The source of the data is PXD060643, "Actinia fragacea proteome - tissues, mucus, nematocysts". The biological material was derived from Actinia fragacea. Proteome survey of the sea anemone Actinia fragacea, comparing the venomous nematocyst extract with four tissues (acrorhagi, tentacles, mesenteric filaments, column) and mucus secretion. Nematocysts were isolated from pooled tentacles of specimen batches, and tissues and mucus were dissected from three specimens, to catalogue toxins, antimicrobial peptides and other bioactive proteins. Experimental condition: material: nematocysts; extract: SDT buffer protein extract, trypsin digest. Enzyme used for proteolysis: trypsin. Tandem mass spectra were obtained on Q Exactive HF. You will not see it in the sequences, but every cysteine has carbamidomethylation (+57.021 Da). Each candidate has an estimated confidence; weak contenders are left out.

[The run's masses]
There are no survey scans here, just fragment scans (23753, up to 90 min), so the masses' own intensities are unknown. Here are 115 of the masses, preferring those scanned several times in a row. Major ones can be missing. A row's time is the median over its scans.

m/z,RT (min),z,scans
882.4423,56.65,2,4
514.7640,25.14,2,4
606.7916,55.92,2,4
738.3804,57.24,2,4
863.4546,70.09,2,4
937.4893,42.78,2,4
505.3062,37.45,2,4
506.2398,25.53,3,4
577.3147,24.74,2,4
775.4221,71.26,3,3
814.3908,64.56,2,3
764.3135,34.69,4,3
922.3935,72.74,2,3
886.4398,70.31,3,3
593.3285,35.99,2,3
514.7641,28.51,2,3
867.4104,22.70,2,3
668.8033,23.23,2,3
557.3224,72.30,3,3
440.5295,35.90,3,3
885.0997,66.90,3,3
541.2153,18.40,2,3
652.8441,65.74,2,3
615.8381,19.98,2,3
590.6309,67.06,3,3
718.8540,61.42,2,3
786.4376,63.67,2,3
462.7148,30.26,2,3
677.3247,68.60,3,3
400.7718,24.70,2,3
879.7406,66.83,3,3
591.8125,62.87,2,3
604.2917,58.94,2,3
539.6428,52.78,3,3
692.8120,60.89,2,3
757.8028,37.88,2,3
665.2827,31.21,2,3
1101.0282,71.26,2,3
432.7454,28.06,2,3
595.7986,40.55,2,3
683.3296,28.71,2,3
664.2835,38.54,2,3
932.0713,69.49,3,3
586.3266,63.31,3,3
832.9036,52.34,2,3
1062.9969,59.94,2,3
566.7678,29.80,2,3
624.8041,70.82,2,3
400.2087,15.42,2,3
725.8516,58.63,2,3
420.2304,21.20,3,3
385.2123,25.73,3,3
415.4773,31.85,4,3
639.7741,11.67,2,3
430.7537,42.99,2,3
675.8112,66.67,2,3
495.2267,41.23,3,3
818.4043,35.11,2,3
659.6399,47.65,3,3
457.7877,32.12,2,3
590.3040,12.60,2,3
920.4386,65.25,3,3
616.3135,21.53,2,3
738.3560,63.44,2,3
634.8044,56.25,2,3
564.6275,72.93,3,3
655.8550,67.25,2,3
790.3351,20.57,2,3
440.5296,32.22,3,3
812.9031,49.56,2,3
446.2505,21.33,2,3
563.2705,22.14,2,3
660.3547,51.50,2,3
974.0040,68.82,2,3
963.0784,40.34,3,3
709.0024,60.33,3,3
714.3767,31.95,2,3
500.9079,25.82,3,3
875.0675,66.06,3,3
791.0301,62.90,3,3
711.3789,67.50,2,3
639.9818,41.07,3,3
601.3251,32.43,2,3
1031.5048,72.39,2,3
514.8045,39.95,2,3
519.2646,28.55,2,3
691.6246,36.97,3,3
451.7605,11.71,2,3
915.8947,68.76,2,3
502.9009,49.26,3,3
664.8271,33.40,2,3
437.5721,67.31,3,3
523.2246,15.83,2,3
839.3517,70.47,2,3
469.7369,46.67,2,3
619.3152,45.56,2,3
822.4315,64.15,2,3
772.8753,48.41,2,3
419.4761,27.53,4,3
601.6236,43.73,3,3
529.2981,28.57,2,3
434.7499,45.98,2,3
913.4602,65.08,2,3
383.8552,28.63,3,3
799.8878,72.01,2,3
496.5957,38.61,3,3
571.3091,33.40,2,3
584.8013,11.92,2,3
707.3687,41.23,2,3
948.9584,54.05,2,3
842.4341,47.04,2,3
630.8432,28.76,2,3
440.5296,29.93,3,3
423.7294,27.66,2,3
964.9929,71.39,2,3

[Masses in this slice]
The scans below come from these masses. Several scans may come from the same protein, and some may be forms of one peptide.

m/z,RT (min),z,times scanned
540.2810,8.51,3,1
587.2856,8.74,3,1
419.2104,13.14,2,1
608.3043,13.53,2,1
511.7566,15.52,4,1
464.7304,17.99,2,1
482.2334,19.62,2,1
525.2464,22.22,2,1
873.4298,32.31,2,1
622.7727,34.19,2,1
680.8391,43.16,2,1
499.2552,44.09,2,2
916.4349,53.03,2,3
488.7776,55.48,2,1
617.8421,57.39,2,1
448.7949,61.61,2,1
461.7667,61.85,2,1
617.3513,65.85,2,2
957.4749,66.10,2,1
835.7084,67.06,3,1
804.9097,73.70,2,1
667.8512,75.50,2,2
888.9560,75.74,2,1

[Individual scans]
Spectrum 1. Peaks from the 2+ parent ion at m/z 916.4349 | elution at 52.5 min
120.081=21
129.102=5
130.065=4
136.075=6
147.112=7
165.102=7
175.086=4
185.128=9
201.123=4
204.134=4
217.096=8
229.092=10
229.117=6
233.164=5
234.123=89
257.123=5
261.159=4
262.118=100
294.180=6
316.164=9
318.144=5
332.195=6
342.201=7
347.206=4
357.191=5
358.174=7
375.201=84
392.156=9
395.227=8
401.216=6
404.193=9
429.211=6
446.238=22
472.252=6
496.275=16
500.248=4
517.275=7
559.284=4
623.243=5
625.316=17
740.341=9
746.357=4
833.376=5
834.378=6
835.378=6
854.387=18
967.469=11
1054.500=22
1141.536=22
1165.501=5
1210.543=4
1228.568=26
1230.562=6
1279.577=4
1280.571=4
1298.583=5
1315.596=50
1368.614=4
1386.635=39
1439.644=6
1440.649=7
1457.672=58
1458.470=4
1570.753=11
Hits: no reliable match

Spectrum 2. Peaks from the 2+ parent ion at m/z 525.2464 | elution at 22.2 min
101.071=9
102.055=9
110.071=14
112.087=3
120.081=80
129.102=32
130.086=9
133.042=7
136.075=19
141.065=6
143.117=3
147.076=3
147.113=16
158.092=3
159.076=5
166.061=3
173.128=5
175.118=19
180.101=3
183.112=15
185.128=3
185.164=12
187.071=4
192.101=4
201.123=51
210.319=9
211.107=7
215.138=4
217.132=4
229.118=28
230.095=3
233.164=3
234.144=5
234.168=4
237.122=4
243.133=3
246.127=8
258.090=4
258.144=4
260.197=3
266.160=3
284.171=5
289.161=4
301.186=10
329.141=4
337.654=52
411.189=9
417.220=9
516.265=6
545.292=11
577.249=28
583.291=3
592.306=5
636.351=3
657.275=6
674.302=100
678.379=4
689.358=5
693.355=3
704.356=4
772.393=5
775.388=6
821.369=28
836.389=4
Hits:
1) EVFPCQNR (almost certain, 99%)
From: Uncharacterized protein LOC116300980 (LOC116300980, A0A6P8IGC8, Actinia tenebrosa)
Annotated peaks:
175.118,y1
289.161,y2
417.220,y3
577.249,y4
674.302,y5
337.654,y5^2+
821.369,y6
411.189,y6^2+
229.118,b2
158.092,y1-17
657.275,y5-17
329.141,y5-17^2+
211.107,b2-18
102.055,a1
201.123,a2
230.095,int. PC-28
258.090,int. PC
101.071,immonium Q
112.087,immonium R-17
120.081,immonium F
133.042,immonium C(cam)

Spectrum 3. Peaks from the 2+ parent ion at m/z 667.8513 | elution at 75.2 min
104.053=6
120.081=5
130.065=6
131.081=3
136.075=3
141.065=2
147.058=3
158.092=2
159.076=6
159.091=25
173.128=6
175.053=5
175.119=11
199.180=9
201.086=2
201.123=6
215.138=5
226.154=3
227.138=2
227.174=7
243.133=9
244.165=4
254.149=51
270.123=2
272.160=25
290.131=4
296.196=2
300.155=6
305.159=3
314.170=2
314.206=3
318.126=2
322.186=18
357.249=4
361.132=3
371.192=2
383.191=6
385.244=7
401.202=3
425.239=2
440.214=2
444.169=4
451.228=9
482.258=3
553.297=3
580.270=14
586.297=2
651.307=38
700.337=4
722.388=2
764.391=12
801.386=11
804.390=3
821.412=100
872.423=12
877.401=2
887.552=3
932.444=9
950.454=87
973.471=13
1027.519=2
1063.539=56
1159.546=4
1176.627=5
Hits:
1) ASILEGLAEEFR (almost certain, 99%)
From: Vicilin-like seed storage protein At2g18540 isoform X5 (LOC116309075, A0A6P8J6S6, Actinia tenebrosa)
Annotated peaks:
175.119,y1
322.186,y2
451.228,y3
580.270,y4
651.307,y5
764.391,y6
821.412,y7
950.454,y8
1063.539,y9
1176.627,y10
159.076,b2
272.160,b3
385.244,b4
158.092,y1-17
305.159,y2-17
804.390,y7-17
932.444,y8-18
141.065,b2-18
254.149,b3-18
553.297,b6-18
131.081,a2
244.165,a3
357.249,a4
173.128,int. SI-28
199.180,int. IL-28
201.086,int. AE
201.123,int. SI
215.138,int. LE-28
227.174,int. IL
243.133,int. LE
296.196,int. SIL-18
300.155,int. LEG
314.170,int. LAE
314.206,int. SIL
371.192,int. EGLA
120.081,immonium F

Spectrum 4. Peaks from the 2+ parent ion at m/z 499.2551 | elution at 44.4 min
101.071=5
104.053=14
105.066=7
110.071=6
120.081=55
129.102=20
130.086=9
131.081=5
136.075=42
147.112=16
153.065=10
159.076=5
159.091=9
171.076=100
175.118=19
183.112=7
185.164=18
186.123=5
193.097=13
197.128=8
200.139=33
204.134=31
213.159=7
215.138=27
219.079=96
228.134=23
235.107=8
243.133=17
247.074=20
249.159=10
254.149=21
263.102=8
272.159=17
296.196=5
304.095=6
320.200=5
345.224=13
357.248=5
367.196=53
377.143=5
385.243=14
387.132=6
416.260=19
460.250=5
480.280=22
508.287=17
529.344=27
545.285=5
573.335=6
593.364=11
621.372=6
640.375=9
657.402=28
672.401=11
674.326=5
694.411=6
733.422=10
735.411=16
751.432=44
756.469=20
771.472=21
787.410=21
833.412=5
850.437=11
Hits:
1) DMGTIIYGK (almost certain, 99%)
From: Eukaryotic peptide chain release factor GTP-binding subunit ERF3A-like (LOC116298033, A0A6P8I442, Actinia tenebrosa)
Annotated peaks:
147.112,y1
204.134,y2
367.196,y3
480.280,y4
593.364,y5
694.411,y6
751.432,y7
247.074,b2
304.095,b3
129.102,y1-18
130.086,y1-17
186.123,y2-18
733.422,y7-18
387.132,b4-18
219.079,a2
254.149,int. GTI-18
272.159,int. GTI
385.243,int. GTII
104.053,immonium M
136.075,immonium Y
Probable second peptide in the scan: ELVQLAAVR/2 at m/z 499.80, with y1 175.118, b2 243.133, y3 345.224, y4 416.260, y5 529.344, y6 657.402, y7 756.469

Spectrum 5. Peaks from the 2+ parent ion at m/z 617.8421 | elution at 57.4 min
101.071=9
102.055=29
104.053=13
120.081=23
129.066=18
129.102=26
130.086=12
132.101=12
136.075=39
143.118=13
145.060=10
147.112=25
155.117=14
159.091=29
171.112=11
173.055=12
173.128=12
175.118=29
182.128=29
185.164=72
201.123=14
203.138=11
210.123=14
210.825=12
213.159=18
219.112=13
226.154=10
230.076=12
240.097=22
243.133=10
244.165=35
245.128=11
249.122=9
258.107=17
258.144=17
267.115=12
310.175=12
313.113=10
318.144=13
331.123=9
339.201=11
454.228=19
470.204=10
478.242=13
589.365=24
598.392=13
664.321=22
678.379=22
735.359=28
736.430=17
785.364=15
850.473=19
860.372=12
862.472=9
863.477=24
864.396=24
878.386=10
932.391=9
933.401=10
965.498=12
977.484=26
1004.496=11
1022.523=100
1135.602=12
Hits:
1) VLGDNFSTIIR (almost certain, 99%)
From: Phosphatidylinositol-3-phosphatase SAC1 (LOC116296416, A0A6P8HY43, Actinia tenebrosa)
Annotated peaks:
175.118,y1
589.365,y5
736.430,y6
850.473,y7
965.498,y8
1022.523,y9
1135.602,y10
213.159,b2
185.164,a2
120.081,immonium F

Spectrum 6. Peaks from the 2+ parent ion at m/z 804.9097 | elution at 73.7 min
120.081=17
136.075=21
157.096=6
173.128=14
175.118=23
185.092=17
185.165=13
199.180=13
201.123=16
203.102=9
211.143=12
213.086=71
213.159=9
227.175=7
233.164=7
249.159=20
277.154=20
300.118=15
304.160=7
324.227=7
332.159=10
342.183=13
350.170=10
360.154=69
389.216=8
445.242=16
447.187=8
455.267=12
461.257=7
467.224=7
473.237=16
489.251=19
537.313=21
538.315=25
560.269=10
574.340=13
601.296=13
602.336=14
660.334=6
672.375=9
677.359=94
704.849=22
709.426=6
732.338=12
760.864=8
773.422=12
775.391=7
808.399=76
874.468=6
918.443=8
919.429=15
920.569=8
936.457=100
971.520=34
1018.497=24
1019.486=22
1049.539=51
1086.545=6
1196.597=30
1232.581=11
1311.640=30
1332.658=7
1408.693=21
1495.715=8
Hits:
1) ISPDFLQMPLYER (almost certain, 99%)
From: Phosphatidylinositol-3-phosphatase SAC1 (LOC116296416, A0A6P8HY43, Actinia tenebrosa)
Annotated peaks:
175.118,y1
304.160,y2
467.224,y3
677.359,y5
808.399,y6
936.457,y7
1049.539,y8
1196.597,y9
1311.640,y10
1408.693,y11
704.849,y11^2+
1495.715,y12
201.123,b2
560.269,b5
660.334,y5-17
918.443,y7-18
919.429,y7-17
173.128,a2
157.096,int. SP-28
185.092,int. SP
211.143,int. PL
213.086,int. PD
249.159,int. LY-28
277.154,int. LY
300.118,int. SPD
342.183,int. MPL
360.154,int. PDF
389.216,int. FLQ
447.187,int. SPDF
473.237,int. PDFL
601.296,int. PDFLQ
732.338,int. PDFLQM
120.081,immonium F
136.075,immonium Y

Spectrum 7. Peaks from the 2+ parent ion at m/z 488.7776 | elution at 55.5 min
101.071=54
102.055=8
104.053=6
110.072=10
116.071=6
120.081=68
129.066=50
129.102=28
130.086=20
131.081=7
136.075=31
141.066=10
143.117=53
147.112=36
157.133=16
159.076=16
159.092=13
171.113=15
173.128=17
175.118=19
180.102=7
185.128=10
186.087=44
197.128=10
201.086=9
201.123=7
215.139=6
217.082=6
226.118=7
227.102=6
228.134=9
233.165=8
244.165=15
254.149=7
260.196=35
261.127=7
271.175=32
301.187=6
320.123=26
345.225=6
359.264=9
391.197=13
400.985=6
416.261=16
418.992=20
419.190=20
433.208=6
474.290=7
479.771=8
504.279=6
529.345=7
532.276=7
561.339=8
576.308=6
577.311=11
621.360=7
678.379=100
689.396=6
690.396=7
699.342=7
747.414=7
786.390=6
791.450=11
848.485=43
Hits: no peptide assigned

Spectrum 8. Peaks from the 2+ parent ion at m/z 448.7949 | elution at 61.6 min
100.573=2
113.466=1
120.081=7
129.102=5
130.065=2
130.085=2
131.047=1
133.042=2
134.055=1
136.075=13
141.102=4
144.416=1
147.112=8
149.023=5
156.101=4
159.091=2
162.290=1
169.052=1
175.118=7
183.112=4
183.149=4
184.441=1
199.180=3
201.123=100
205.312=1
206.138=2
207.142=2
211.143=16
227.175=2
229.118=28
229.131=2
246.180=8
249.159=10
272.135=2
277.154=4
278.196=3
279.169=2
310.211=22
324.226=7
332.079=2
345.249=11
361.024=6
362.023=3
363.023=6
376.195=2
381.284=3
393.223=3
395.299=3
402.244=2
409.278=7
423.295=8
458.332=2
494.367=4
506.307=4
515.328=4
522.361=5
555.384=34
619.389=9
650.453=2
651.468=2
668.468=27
Hits:
1) DILPLVVK (highly likely, 90%)
From: Pre-mRNA-processing factor 6 (LOC116287021, A0A6P8GZ46, Actinia tenebrosa)
Annotated peaks:
147.112,y1
246.180,y2
345.249,y3
458.332,y4
555.384,y5
278.196,y5^2+
668.468,y6
229.118,b2
129.102,y1-18
130.085,y1-17
201.123,a2
183.149,int. LP-28
199.180,int. IL-28
211.143,int. LP
227.175,int. IL
310.211,int. PLV
324.226,int. ILP
409.278,int. PLVV
423.295,int. LPLV

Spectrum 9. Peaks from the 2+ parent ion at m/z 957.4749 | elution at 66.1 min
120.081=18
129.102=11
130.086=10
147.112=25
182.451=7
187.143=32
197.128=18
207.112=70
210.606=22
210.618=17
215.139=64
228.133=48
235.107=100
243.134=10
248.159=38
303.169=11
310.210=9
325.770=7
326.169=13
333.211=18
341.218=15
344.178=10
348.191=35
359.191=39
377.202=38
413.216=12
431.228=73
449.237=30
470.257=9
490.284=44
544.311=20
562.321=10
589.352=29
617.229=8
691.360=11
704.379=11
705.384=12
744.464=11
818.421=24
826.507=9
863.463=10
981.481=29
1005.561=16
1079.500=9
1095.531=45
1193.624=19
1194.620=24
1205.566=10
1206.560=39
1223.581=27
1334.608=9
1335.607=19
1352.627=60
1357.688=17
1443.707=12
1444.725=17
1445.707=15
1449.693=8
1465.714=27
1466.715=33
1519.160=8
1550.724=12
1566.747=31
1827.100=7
Hits: no confident match

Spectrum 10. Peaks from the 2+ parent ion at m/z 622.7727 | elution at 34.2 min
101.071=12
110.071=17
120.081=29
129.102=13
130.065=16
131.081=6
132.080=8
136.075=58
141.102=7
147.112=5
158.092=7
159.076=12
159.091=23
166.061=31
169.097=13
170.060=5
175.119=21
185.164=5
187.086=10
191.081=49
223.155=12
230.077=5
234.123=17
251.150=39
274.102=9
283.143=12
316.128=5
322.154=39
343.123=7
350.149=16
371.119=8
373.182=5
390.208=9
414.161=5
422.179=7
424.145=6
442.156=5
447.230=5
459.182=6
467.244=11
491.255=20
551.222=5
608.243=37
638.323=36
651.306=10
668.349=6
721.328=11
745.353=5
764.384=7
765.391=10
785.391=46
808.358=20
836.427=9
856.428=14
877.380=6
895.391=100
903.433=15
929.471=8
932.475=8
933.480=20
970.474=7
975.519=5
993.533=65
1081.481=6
Hits:
1) YWSSIGECSR (almost certain, 99%)
From: Uncharacterized protein LOC116300980 (LOC116300980, A0A6P8IGC8, Actinia tenebrosa)
Annotated peaks:
175.119,y1
422.179,y3
551.222,y4
608.243,y5
721.328,y6
808.358,y7
895.391,y8
350.149,b2
158.092,y1-17
877.380,y8-18
322.154,a2
136.075,immonium Y
159.091,immonium W

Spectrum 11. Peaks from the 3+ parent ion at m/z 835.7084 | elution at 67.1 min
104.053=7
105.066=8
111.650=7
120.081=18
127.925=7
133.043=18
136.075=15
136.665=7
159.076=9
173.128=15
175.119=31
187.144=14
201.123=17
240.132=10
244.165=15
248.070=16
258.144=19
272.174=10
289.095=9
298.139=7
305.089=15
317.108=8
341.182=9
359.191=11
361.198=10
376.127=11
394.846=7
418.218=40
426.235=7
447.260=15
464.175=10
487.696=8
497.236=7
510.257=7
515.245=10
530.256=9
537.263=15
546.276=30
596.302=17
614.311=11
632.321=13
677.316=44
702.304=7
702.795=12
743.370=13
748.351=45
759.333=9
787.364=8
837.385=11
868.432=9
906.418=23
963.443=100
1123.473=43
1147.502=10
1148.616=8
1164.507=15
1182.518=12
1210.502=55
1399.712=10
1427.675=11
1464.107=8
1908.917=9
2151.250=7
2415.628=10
Hits:
1) TGVTSSVFSNDSLSCGASAMQGWR (almost certain, 99%)
From: protein-serine/threonine phosphatase (LOC116293605, A0A6P8HKL3, Actinia tenebrosa)
Annotated peaks:
175.119,y1
361.198,y2
418.218,y3
546.276,y4
677.316,y5
748.351,y6
906.418,y8
963.443,y9
1123.473,y10
1210.502,y11
159.076,b2
258.144,b3
359.191,b4
632.321,b7
1182.518,b12
240.132,b3-18
341.182,b4-18
515.245,b6-18
614.311,b7-18
1164.507,b12-18
173.128,int. VT-28
201.123,int. VT
248.070,int. SC
289.095,int. CGA
305.089,int. SCG
317.108,int. SND
376.127,int. SCGA
464.175,int. FSND
104.053,immonium M
120.081,immonium F
133.043,immonium C(cam)

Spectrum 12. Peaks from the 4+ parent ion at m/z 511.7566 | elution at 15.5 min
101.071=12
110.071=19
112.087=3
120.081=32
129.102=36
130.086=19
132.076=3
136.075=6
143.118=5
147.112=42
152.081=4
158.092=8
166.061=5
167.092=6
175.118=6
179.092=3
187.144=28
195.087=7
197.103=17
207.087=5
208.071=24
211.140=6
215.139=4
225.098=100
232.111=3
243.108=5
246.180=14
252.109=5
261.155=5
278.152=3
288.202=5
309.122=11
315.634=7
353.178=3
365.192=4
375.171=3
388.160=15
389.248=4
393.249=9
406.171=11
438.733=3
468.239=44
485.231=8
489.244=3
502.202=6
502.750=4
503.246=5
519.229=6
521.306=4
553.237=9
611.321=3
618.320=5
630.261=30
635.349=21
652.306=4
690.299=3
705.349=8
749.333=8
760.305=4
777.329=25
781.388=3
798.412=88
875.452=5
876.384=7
Hits: no reliable match

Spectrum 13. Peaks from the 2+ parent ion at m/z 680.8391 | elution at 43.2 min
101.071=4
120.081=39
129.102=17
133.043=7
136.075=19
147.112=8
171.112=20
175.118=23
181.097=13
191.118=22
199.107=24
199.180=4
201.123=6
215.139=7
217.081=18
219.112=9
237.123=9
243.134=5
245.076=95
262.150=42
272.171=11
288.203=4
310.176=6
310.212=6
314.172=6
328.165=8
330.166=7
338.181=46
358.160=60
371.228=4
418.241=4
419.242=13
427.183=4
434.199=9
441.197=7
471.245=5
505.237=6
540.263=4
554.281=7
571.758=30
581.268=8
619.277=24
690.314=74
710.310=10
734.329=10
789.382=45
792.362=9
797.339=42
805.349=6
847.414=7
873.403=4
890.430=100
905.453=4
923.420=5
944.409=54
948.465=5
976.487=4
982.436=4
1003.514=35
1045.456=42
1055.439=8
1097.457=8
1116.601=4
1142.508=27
Hits:
1) DELLTVANAGDSR (almost certain, 99%)
From: protein-serine/threonine phosphatase (LOC116293605, A0A6P8HKL3, Actinia tenebrosa)
Annotated peaks:
175.118,y1
262.150,y2
434.199,y4
505.237,y5
619.277,y6
690.314,y7
789.382,y8
890.430,y9
1003.514,y10
1116.601,y11
245.076,b2
358.160,b3
471.245,b4
873.403,y9-17
554.281,b5-18
217.081,a2
330.166,a3
171.112,int. VA
201.123,int. TV
215.139,int. LT
243.134,int. EL
Probable second peptide in the scan: FAPTFSEQDYR/2 at m/z 680.81, with b2 219.112, y2 338.181, y4 581.268, y5 710.310, y6 797.339, y7 944.409, y8 1045.456, y9 1142.508

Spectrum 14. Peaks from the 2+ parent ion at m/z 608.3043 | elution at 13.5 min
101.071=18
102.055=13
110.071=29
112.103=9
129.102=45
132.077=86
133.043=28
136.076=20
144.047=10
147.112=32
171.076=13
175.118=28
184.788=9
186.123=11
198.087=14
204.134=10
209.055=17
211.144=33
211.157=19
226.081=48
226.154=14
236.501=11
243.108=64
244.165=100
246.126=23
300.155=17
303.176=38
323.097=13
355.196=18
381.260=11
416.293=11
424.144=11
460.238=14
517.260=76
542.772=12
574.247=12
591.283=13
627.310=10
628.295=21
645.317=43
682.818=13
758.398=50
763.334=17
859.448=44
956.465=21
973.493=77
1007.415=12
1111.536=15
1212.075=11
Hits: unassigned

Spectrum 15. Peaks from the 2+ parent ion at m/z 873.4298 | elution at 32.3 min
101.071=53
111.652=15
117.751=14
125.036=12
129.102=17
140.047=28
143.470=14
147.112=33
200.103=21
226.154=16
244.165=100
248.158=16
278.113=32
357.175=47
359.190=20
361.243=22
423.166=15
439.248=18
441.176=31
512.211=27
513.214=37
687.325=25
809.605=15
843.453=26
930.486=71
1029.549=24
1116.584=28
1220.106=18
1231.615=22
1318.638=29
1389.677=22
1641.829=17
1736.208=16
Hits:
1) LDQASDSVSGQTVVDPK (almost certain, 99%)
From: Pre-mRNA-processing factor 6 (LOC116287021, A0A6P8GZ46, Actinia tenebrosa)
Annotated peaks:
147.112,y1
244.165,y2
359.190,y3
843.453,y8
930.486,y9
1029.549,y10
1116.584,y11
1231.615,y12
1318.638,y13
1389.677,y14
357.175,b3
129.102,y1-18
226.154,y2-18
200.103,int. QA
101.071,immonium Q

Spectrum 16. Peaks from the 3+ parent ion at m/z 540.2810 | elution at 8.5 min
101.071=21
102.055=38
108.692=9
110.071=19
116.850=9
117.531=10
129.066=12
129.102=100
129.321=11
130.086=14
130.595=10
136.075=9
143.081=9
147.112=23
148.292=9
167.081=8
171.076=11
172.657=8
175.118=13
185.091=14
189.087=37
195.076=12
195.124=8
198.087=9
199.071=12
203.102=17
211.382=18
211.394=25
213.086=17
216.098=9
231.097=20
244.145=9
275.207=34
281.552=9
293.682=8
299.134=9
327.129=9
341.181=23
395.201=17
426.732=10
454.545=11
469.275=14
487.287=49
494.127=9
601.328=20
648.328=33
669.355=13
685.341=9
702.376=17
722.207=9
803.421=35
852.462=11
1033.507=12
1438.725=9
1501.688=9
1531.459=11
Hits:
1) KLSEQTETTNPDKK (almost certain, 99%)
From: protein-serine/threonine phosphatase (LOC116293605, A0A6P8HKL3, Actinia tenebrosa)
Annotated peaks:
147.112,y1
275.207,y2
487.287,y4
244.145,y4^2+
601.328,y5
702.376,y6
803.421,y7
1033.507,y9
129.102,y1-18
130.086,y1-17
469.275,y4-18
685.341,y6-17
669.355,b6-18
327.129,int. NPD
341.181,int. PDK
101.071,immonium Q
102.055,immonium E

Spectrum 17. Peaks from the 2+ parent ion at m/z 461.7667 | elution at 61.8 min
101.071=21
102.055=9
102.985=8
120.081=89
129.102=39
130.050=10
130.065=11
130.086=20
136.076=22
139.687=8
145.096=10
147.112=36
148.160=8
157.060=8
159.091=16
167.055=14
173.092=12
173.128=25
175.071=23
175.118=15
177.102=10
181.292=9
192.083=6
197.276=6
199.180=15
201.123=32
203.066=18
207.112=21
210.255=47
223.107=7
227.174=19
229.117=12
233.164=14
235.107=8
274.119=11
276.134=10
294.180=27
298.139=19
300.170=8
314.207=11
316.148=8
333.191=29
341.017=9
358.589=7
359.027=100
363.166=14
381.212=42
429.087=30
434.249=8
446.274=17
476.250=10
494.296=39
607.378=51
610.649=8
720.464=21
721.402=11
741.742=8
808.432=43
Hits:
1) DSLLLSFK (almost certain, 99%)
From: Cleavage and polyadenylation specificity factor subunit 1-like isoform X1 (LOC116297825, A0A6P8IB55, Actinia tenebrosa)
Annotated peaks:
147.112,y1
294.180,y2
381.212,y3
494.296,y4
607.378,y5
720.464,y6
203.066,b2
316.148,b3
129.102,y1-18
130.086,y1-17
298.139,b3-18
175.071,a2
314.207,int. SLL
120.081,immonium F

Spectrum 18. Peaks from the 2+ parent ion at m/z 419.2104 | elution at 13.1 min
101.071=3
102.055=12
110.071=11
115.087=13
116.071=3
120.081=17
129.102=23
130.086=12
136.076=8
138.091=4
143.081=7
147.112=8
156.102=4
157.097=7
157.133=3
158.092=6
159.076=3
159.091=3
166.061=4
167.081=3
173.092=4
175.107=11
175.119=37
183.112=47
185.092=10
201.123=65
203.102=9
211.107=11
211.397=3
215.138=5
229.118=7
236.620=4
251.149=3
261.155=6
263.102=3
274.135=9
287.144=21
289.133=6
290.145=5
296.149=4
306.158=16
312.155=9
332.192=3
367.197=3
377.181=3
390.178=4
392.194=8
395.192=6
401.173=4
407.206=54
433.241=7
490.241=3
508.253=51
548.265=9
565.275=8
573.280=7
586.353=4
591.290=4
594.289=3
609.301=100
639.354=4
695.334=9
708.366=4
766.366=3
Hits:
1) AAFDTANK (highly likely, 90%)
From: Eukaryotic peptide chain release factor GTP-binding subunit ERF3A-like (LOC116298033, A0A6P8I442, Actinia tenebrosa)
Annotated peaks:
147.112,y1
261.155,y2
332.192,y3
433.241,y4
548.265,y5
695.334,y6
766.366,y7
143.081,b2
129.102,y1-18
130.086,y1-17
115.087,a2
120.081,immonium F

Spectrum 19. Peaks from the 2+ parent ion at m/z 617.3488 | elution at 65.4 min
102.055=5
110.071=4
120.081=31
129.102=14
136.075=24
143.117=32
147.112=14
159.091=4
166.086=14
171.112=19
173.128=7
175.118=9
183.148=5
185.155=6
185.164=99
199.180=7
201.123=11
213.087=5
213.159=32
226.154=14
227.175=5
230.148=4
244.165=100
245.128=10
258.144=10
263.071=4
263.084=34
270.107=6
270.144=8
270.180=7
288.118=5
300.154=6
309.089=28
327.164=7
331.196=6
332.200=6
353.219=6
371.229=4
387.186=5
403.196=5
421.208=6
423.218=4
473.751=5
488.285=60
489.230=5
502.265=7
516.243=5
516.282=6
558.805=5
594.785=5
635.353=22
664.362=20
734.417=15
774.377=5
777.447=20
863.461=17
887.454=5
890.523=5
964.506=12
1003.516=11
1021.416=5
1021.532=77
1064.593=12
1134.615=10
Hits:
1) VLGTEVFPFPK (almost certain, 99%)
From: Phosphatidylinositol-3-phosphatase SAC1 (LOC116296416, A0A6P8HY43, Actinia tenebrosa)
Annotated peaks:
147.112,y1
244.165,y2
488.285,y4
635.353,y5
734.417,y6
863.461,y7
964.506,y8
1021.532,y9
1134.615,y10
213.159,b2
270.180,b3
371.229,b4
129.102,y1-18
226.154,y2-18
473.751,y8-18^2+
1003.516,y9-18
502.265,y9-18^2+
558.805,y10-18^2+
353.219,b4-18
185.164,a2
143.117,int. LG-28
171.112,int. LG
245.128,int. FP
270.107,int. GTE-18
288.118,int. GTE
387.186,int. GTEV
102.055,immonium E
120.081,immonium F

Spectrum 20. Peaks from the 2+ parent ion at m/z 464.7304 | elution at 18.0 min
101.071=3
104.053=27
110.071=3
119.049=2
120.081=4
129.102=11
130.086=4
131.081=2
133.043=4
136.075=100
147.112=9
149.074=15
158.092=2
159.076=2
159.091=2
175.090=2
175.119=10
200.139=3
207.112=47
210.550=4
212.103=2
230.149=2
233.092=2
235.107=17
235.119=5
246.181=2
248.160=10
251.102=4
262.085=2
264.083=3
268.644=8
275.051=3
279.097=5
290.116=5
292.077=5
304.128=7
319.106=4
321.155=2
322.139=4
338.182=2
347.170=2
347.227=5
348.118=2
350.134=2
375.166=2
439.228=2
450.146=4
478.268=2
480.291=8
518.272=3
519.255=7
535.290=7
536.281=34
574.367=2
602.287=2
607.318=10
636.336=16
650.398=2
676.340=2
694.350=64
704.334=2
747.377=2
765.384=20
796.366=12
Hits:
1) YASAPTYR (almost certain, 99%)
From: Uncharacterized protein LOC116300980 (LOC116300980, A0A6P8IGC8, Actinia tenebrosa)
Annotated peaks:
175.119,y1
338.182,y2
439.228,y3
536.281,y4
268.644,y4^2+
607.318,y5
694.350,y6
765.384,y7
235.107,b2
322.139,b3
158.092,y1-17
321.155,y2-17
518.272,y4-18
519.255,y4-17
676.340,y6-18
747.377,y7-18
304.128,b3-18
375.166,b4-18
207.112,a2
131.081,int. AS-28
159.076,int. AS
136.075,immonium Y
Probable second peptide in the scan: MCTGMVTK/2 at m/z 464.21, with y1 147.112, y2 248.160, b2 292.077, y3 347.227, b4 450.146, y4 478.268, y5 535.290, y6 636.336, y7 796.366

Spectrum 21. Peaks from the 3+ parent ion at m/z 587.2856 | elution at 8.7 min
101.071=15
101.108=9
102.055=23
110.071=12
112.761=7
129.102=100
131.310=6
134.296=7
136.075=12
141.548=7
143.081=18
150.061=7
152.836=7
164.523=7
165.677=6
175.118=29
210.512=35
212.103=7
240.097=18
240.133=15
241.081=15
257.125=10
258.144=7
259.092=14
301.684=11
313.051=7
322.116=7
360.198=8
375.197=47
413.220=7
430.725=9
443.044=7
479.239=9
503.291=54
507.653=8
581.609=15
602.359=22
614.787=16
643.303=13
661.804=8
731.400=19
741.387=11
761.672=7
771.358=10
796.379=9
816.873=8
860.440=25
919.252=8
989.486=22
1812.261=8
Hits:
1) KEEQQQEEEVKAER (almost certain, 99%)
From: a variant or close relative of Vicilin-like seed storage protein At2g18540 isoform X5 (LOC116309075, A0A6P8J6S6, Actinia tenebrosa)
Annotated peaks:
175.118,y1
375.197,y3
503.291,y4
602.359,y5
301.684,y5^2+
731.400,y6
860.440,y7
430.725,y7^2+
989.486,y8
258.144,b2
643.303,b5
771.358,b6
614.787,y10-17^2+
240.133,b2-18
101.108,a1
581.609,parent-17^3+
241.081,int. EE-18
257.125,int. QQ
259.092,int. EE
101.071,immonium Q
102.055,immonium E

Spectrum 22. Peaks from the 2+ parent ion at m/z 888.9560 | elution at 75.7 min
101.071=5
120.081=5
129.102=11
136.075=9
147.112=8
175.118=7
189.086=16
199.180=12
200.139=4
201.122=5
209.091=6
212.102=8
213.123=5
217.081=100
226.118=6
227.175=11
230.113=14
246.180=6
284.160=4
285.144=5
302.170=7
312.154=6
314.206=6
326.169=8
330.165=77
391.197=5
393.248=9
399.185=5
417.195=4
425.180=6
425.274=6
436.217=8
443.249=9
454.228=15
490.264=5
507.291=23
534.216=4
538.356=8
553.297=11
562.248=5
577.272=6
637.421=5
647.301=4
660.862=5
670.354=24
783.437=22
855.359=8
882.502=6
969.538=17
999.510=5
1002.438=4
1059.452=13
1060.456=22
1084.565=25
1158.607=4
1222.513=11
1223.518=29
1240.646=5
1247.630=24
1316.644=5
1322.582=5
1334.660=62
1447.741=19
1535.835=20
Hits:
1) SELLSYDSVLYNFVK (almost certain, 99%)
From: Uncharacterized protein LOC116300980 (LOC116300980, A0A6P8IGC8, Actinia tenebrosa)
Annotated peaks:
147.112,y1
246.180,y2
393.248,y3
507.291,y4
670.354,y5
783.437,y6
882.502,y7
969.538,y8
1084.565,y9
1247.630,y10
1334.660,y11
1447.741,y12
217.081,b2
330.165,b3
443.249,b4
129.102,y1-18
490.264,y4-17
1316.644,y11-18
312.154,b3-18
189.086,a2
302.170,a3
199.180,int. LL-28
201.122,int. LS
227.175,int. LL
314.206,int. LLS
391.197,int. LYN
425.180,int. YNF
120.081,immonium F
136.075,immonium Y

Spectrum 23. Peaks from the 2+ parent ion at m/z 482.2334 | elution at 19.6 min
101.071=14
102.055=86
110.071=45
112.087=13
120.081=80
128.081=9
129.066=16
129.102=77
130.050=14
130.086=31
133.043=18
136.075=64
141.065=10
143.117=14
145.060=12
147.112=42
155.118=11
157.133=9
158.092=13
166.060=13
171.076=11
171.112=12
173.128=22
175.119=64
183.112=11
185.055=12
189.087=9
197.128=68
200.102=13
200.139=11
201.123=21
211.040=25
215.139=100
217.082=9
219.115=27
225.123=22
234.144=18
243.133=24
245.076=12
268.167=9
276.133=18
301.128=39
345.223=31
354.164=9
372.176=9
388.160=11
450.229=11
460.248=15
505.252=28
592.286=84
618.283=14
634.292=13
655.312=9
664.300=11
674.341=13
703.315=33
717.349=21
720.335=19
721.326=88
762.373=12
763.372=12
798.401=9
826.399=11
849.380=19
Hits:
1) ELESCGIR (almost certain, 99%)
From: Developmentally-regulated GTP-binding protein 2-like (LOC116304793, A0A6P8IWL5, Actinia tenebrosa)
Annotated peaks:
175.119,y1
345.223,y3
505.252,y4
592.286,y5
721.326,y6
243.133,b2
372.176,b3
158.092,y1-17
703.315,y6-18
225.123,b2-18
354.164,b3-18
102.055,a1
215.139,a2
112.087,immonium R-17
133.043,immonium C(cam)

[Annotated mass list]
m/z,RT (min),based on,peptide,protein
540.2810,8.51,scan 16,KLSEQTETTNPDKK,protein-serine/threonine phosphatase (A0A6P8HKL3)
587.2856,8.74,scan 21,KEEQQQEEEVKAER,a variant or close relative of Vicilin-like seed storage protein At2g18540 isoform X5 (A0A6P8J6S6)
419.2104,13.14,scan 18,AAFDTANK,Eukaryotic peptide chain release factor GTP-binding subunit ERF3A-like (A0A6P8I442)
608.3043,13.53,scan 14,unknown,-
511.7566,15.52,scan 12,unknown,-
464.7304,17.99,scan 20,YASAPTYR,Uncharacterized protein LOC116300980 (A0A6P8IGC8)
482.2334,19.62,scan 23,ELESCGIR,Developmentally-regulated GTP-binding protein 2-like (A0A6P8IWL5)
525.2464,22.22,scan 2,EVFPCQNR,Uncharacterized protein LOC116300980 (A0A6P8IGC8)
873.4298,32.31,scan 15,LDQASDSVSGQTVVDPK,Pre-mRNA-processing factor 6 (A0A6P8GZ46)
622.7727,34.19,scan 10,YWSSIGECSR,Uncharacterized protein LOC116300980 (A0A6P8IGC8)
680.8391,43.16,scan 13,DELLTVANAGDSR,protein-serine/threonine phosphatase (A0A6P8HKL3)
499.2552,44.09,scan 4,DMGTIIYGK,Eukaryotic peptide chain release factor GTP-binding subunit ERF3A-like (A0A6P8I442)
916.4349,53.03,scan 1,unknown,-
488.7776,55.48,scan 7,unknown,-
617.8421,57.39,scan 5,VLGDNFSTIIR,Phosphatidylinositol-3-phosphatase SAC1 (A0A6P8HY43)
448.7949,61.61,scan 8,DILPLVVK,Pre-mRNA-processing factor 6 (A0A6P8GZ46)
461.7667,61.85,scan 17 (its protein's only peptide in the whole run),DSLLLSFK,Cleavage and polyadenylation specificity factor subunit 1-like isoform X1 (A0A6P8IB55) (rests on one peptide)
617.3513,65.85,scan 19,VLGTEVFPFPK,Phosphatidylinositol-3-phosphatase SAC1 (A0A6P8HY43)
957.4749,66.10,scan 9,unknown,-
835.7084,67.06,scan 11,TGVTSSVFSNDSLSCGASAMQGWR,protein-serine/threonine phosphatase (A0A6P8HKL3)
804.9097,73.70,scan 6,ISPDFLQMPLYER,Phosphatidylinositol-3-phosphatase SAC1 (A0A6P8HY43)
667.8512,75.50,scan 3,ASILEGLAEEFR,Vicilin-like seed storage protein At2g18540 isoform X5 (A0A6P8J6S6)
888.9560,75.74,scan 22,SELLSYDSVLYNFVK,Uncharacterized protein LOC116300980 (A0A6P8IGC8)

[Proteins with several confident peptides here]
- Scans 2, 10, 20 and 22: 4 peptides of Uncharacterized protein LOC116300980 (LOC116300980, A0A6P8IGC8, Actinia tenebrosa). These scans cover residues 43-50, 271-293 and 485-494 of its 551 residues.
- Scans 3 and 21: 2 peptides of Vicilin-like seed storage protein At2g18540 isoform X5 (LOC116309075, A0A6P8J6S6, Actinia tenebrosa) or of its close relatives.
- Scans 4 and 18: 2 peptides of Eukaryotic peptide chain release factor GTP-binding subunit ERF3A-like (LOC116298033, A0A6P8I442, Actinia tenebrosa). These scans cover residues 217-224 and 386-394 of its 571 residues.
- Scans 5, 6 and 19: 3 peptides of Phosphatidylinositol-3-phosphatase SAC1 (LOC116296416, A0A6P8HY43, Actinia tenebrosa). These scans cover residues 96-106, 153-165 and 320-330 of its 599 residues.
- Scans 8 and 15: 2 peptides of Pre-mRNA-processing factor 6 (LOC116287021, A0A6P8GZ46, Actinia tenebrosa). These scans cover residues 242-258 and 915-922 of its 930 residues.
- Scans 11, 13 and 16: 3 peptides of protein-serine/threonine phosphatase (LOC116293605, A0A6P8HKL3, Actinia tenebrosa). These scans cover residues 10-33, 304-316 and 482-495 of its 501 residues.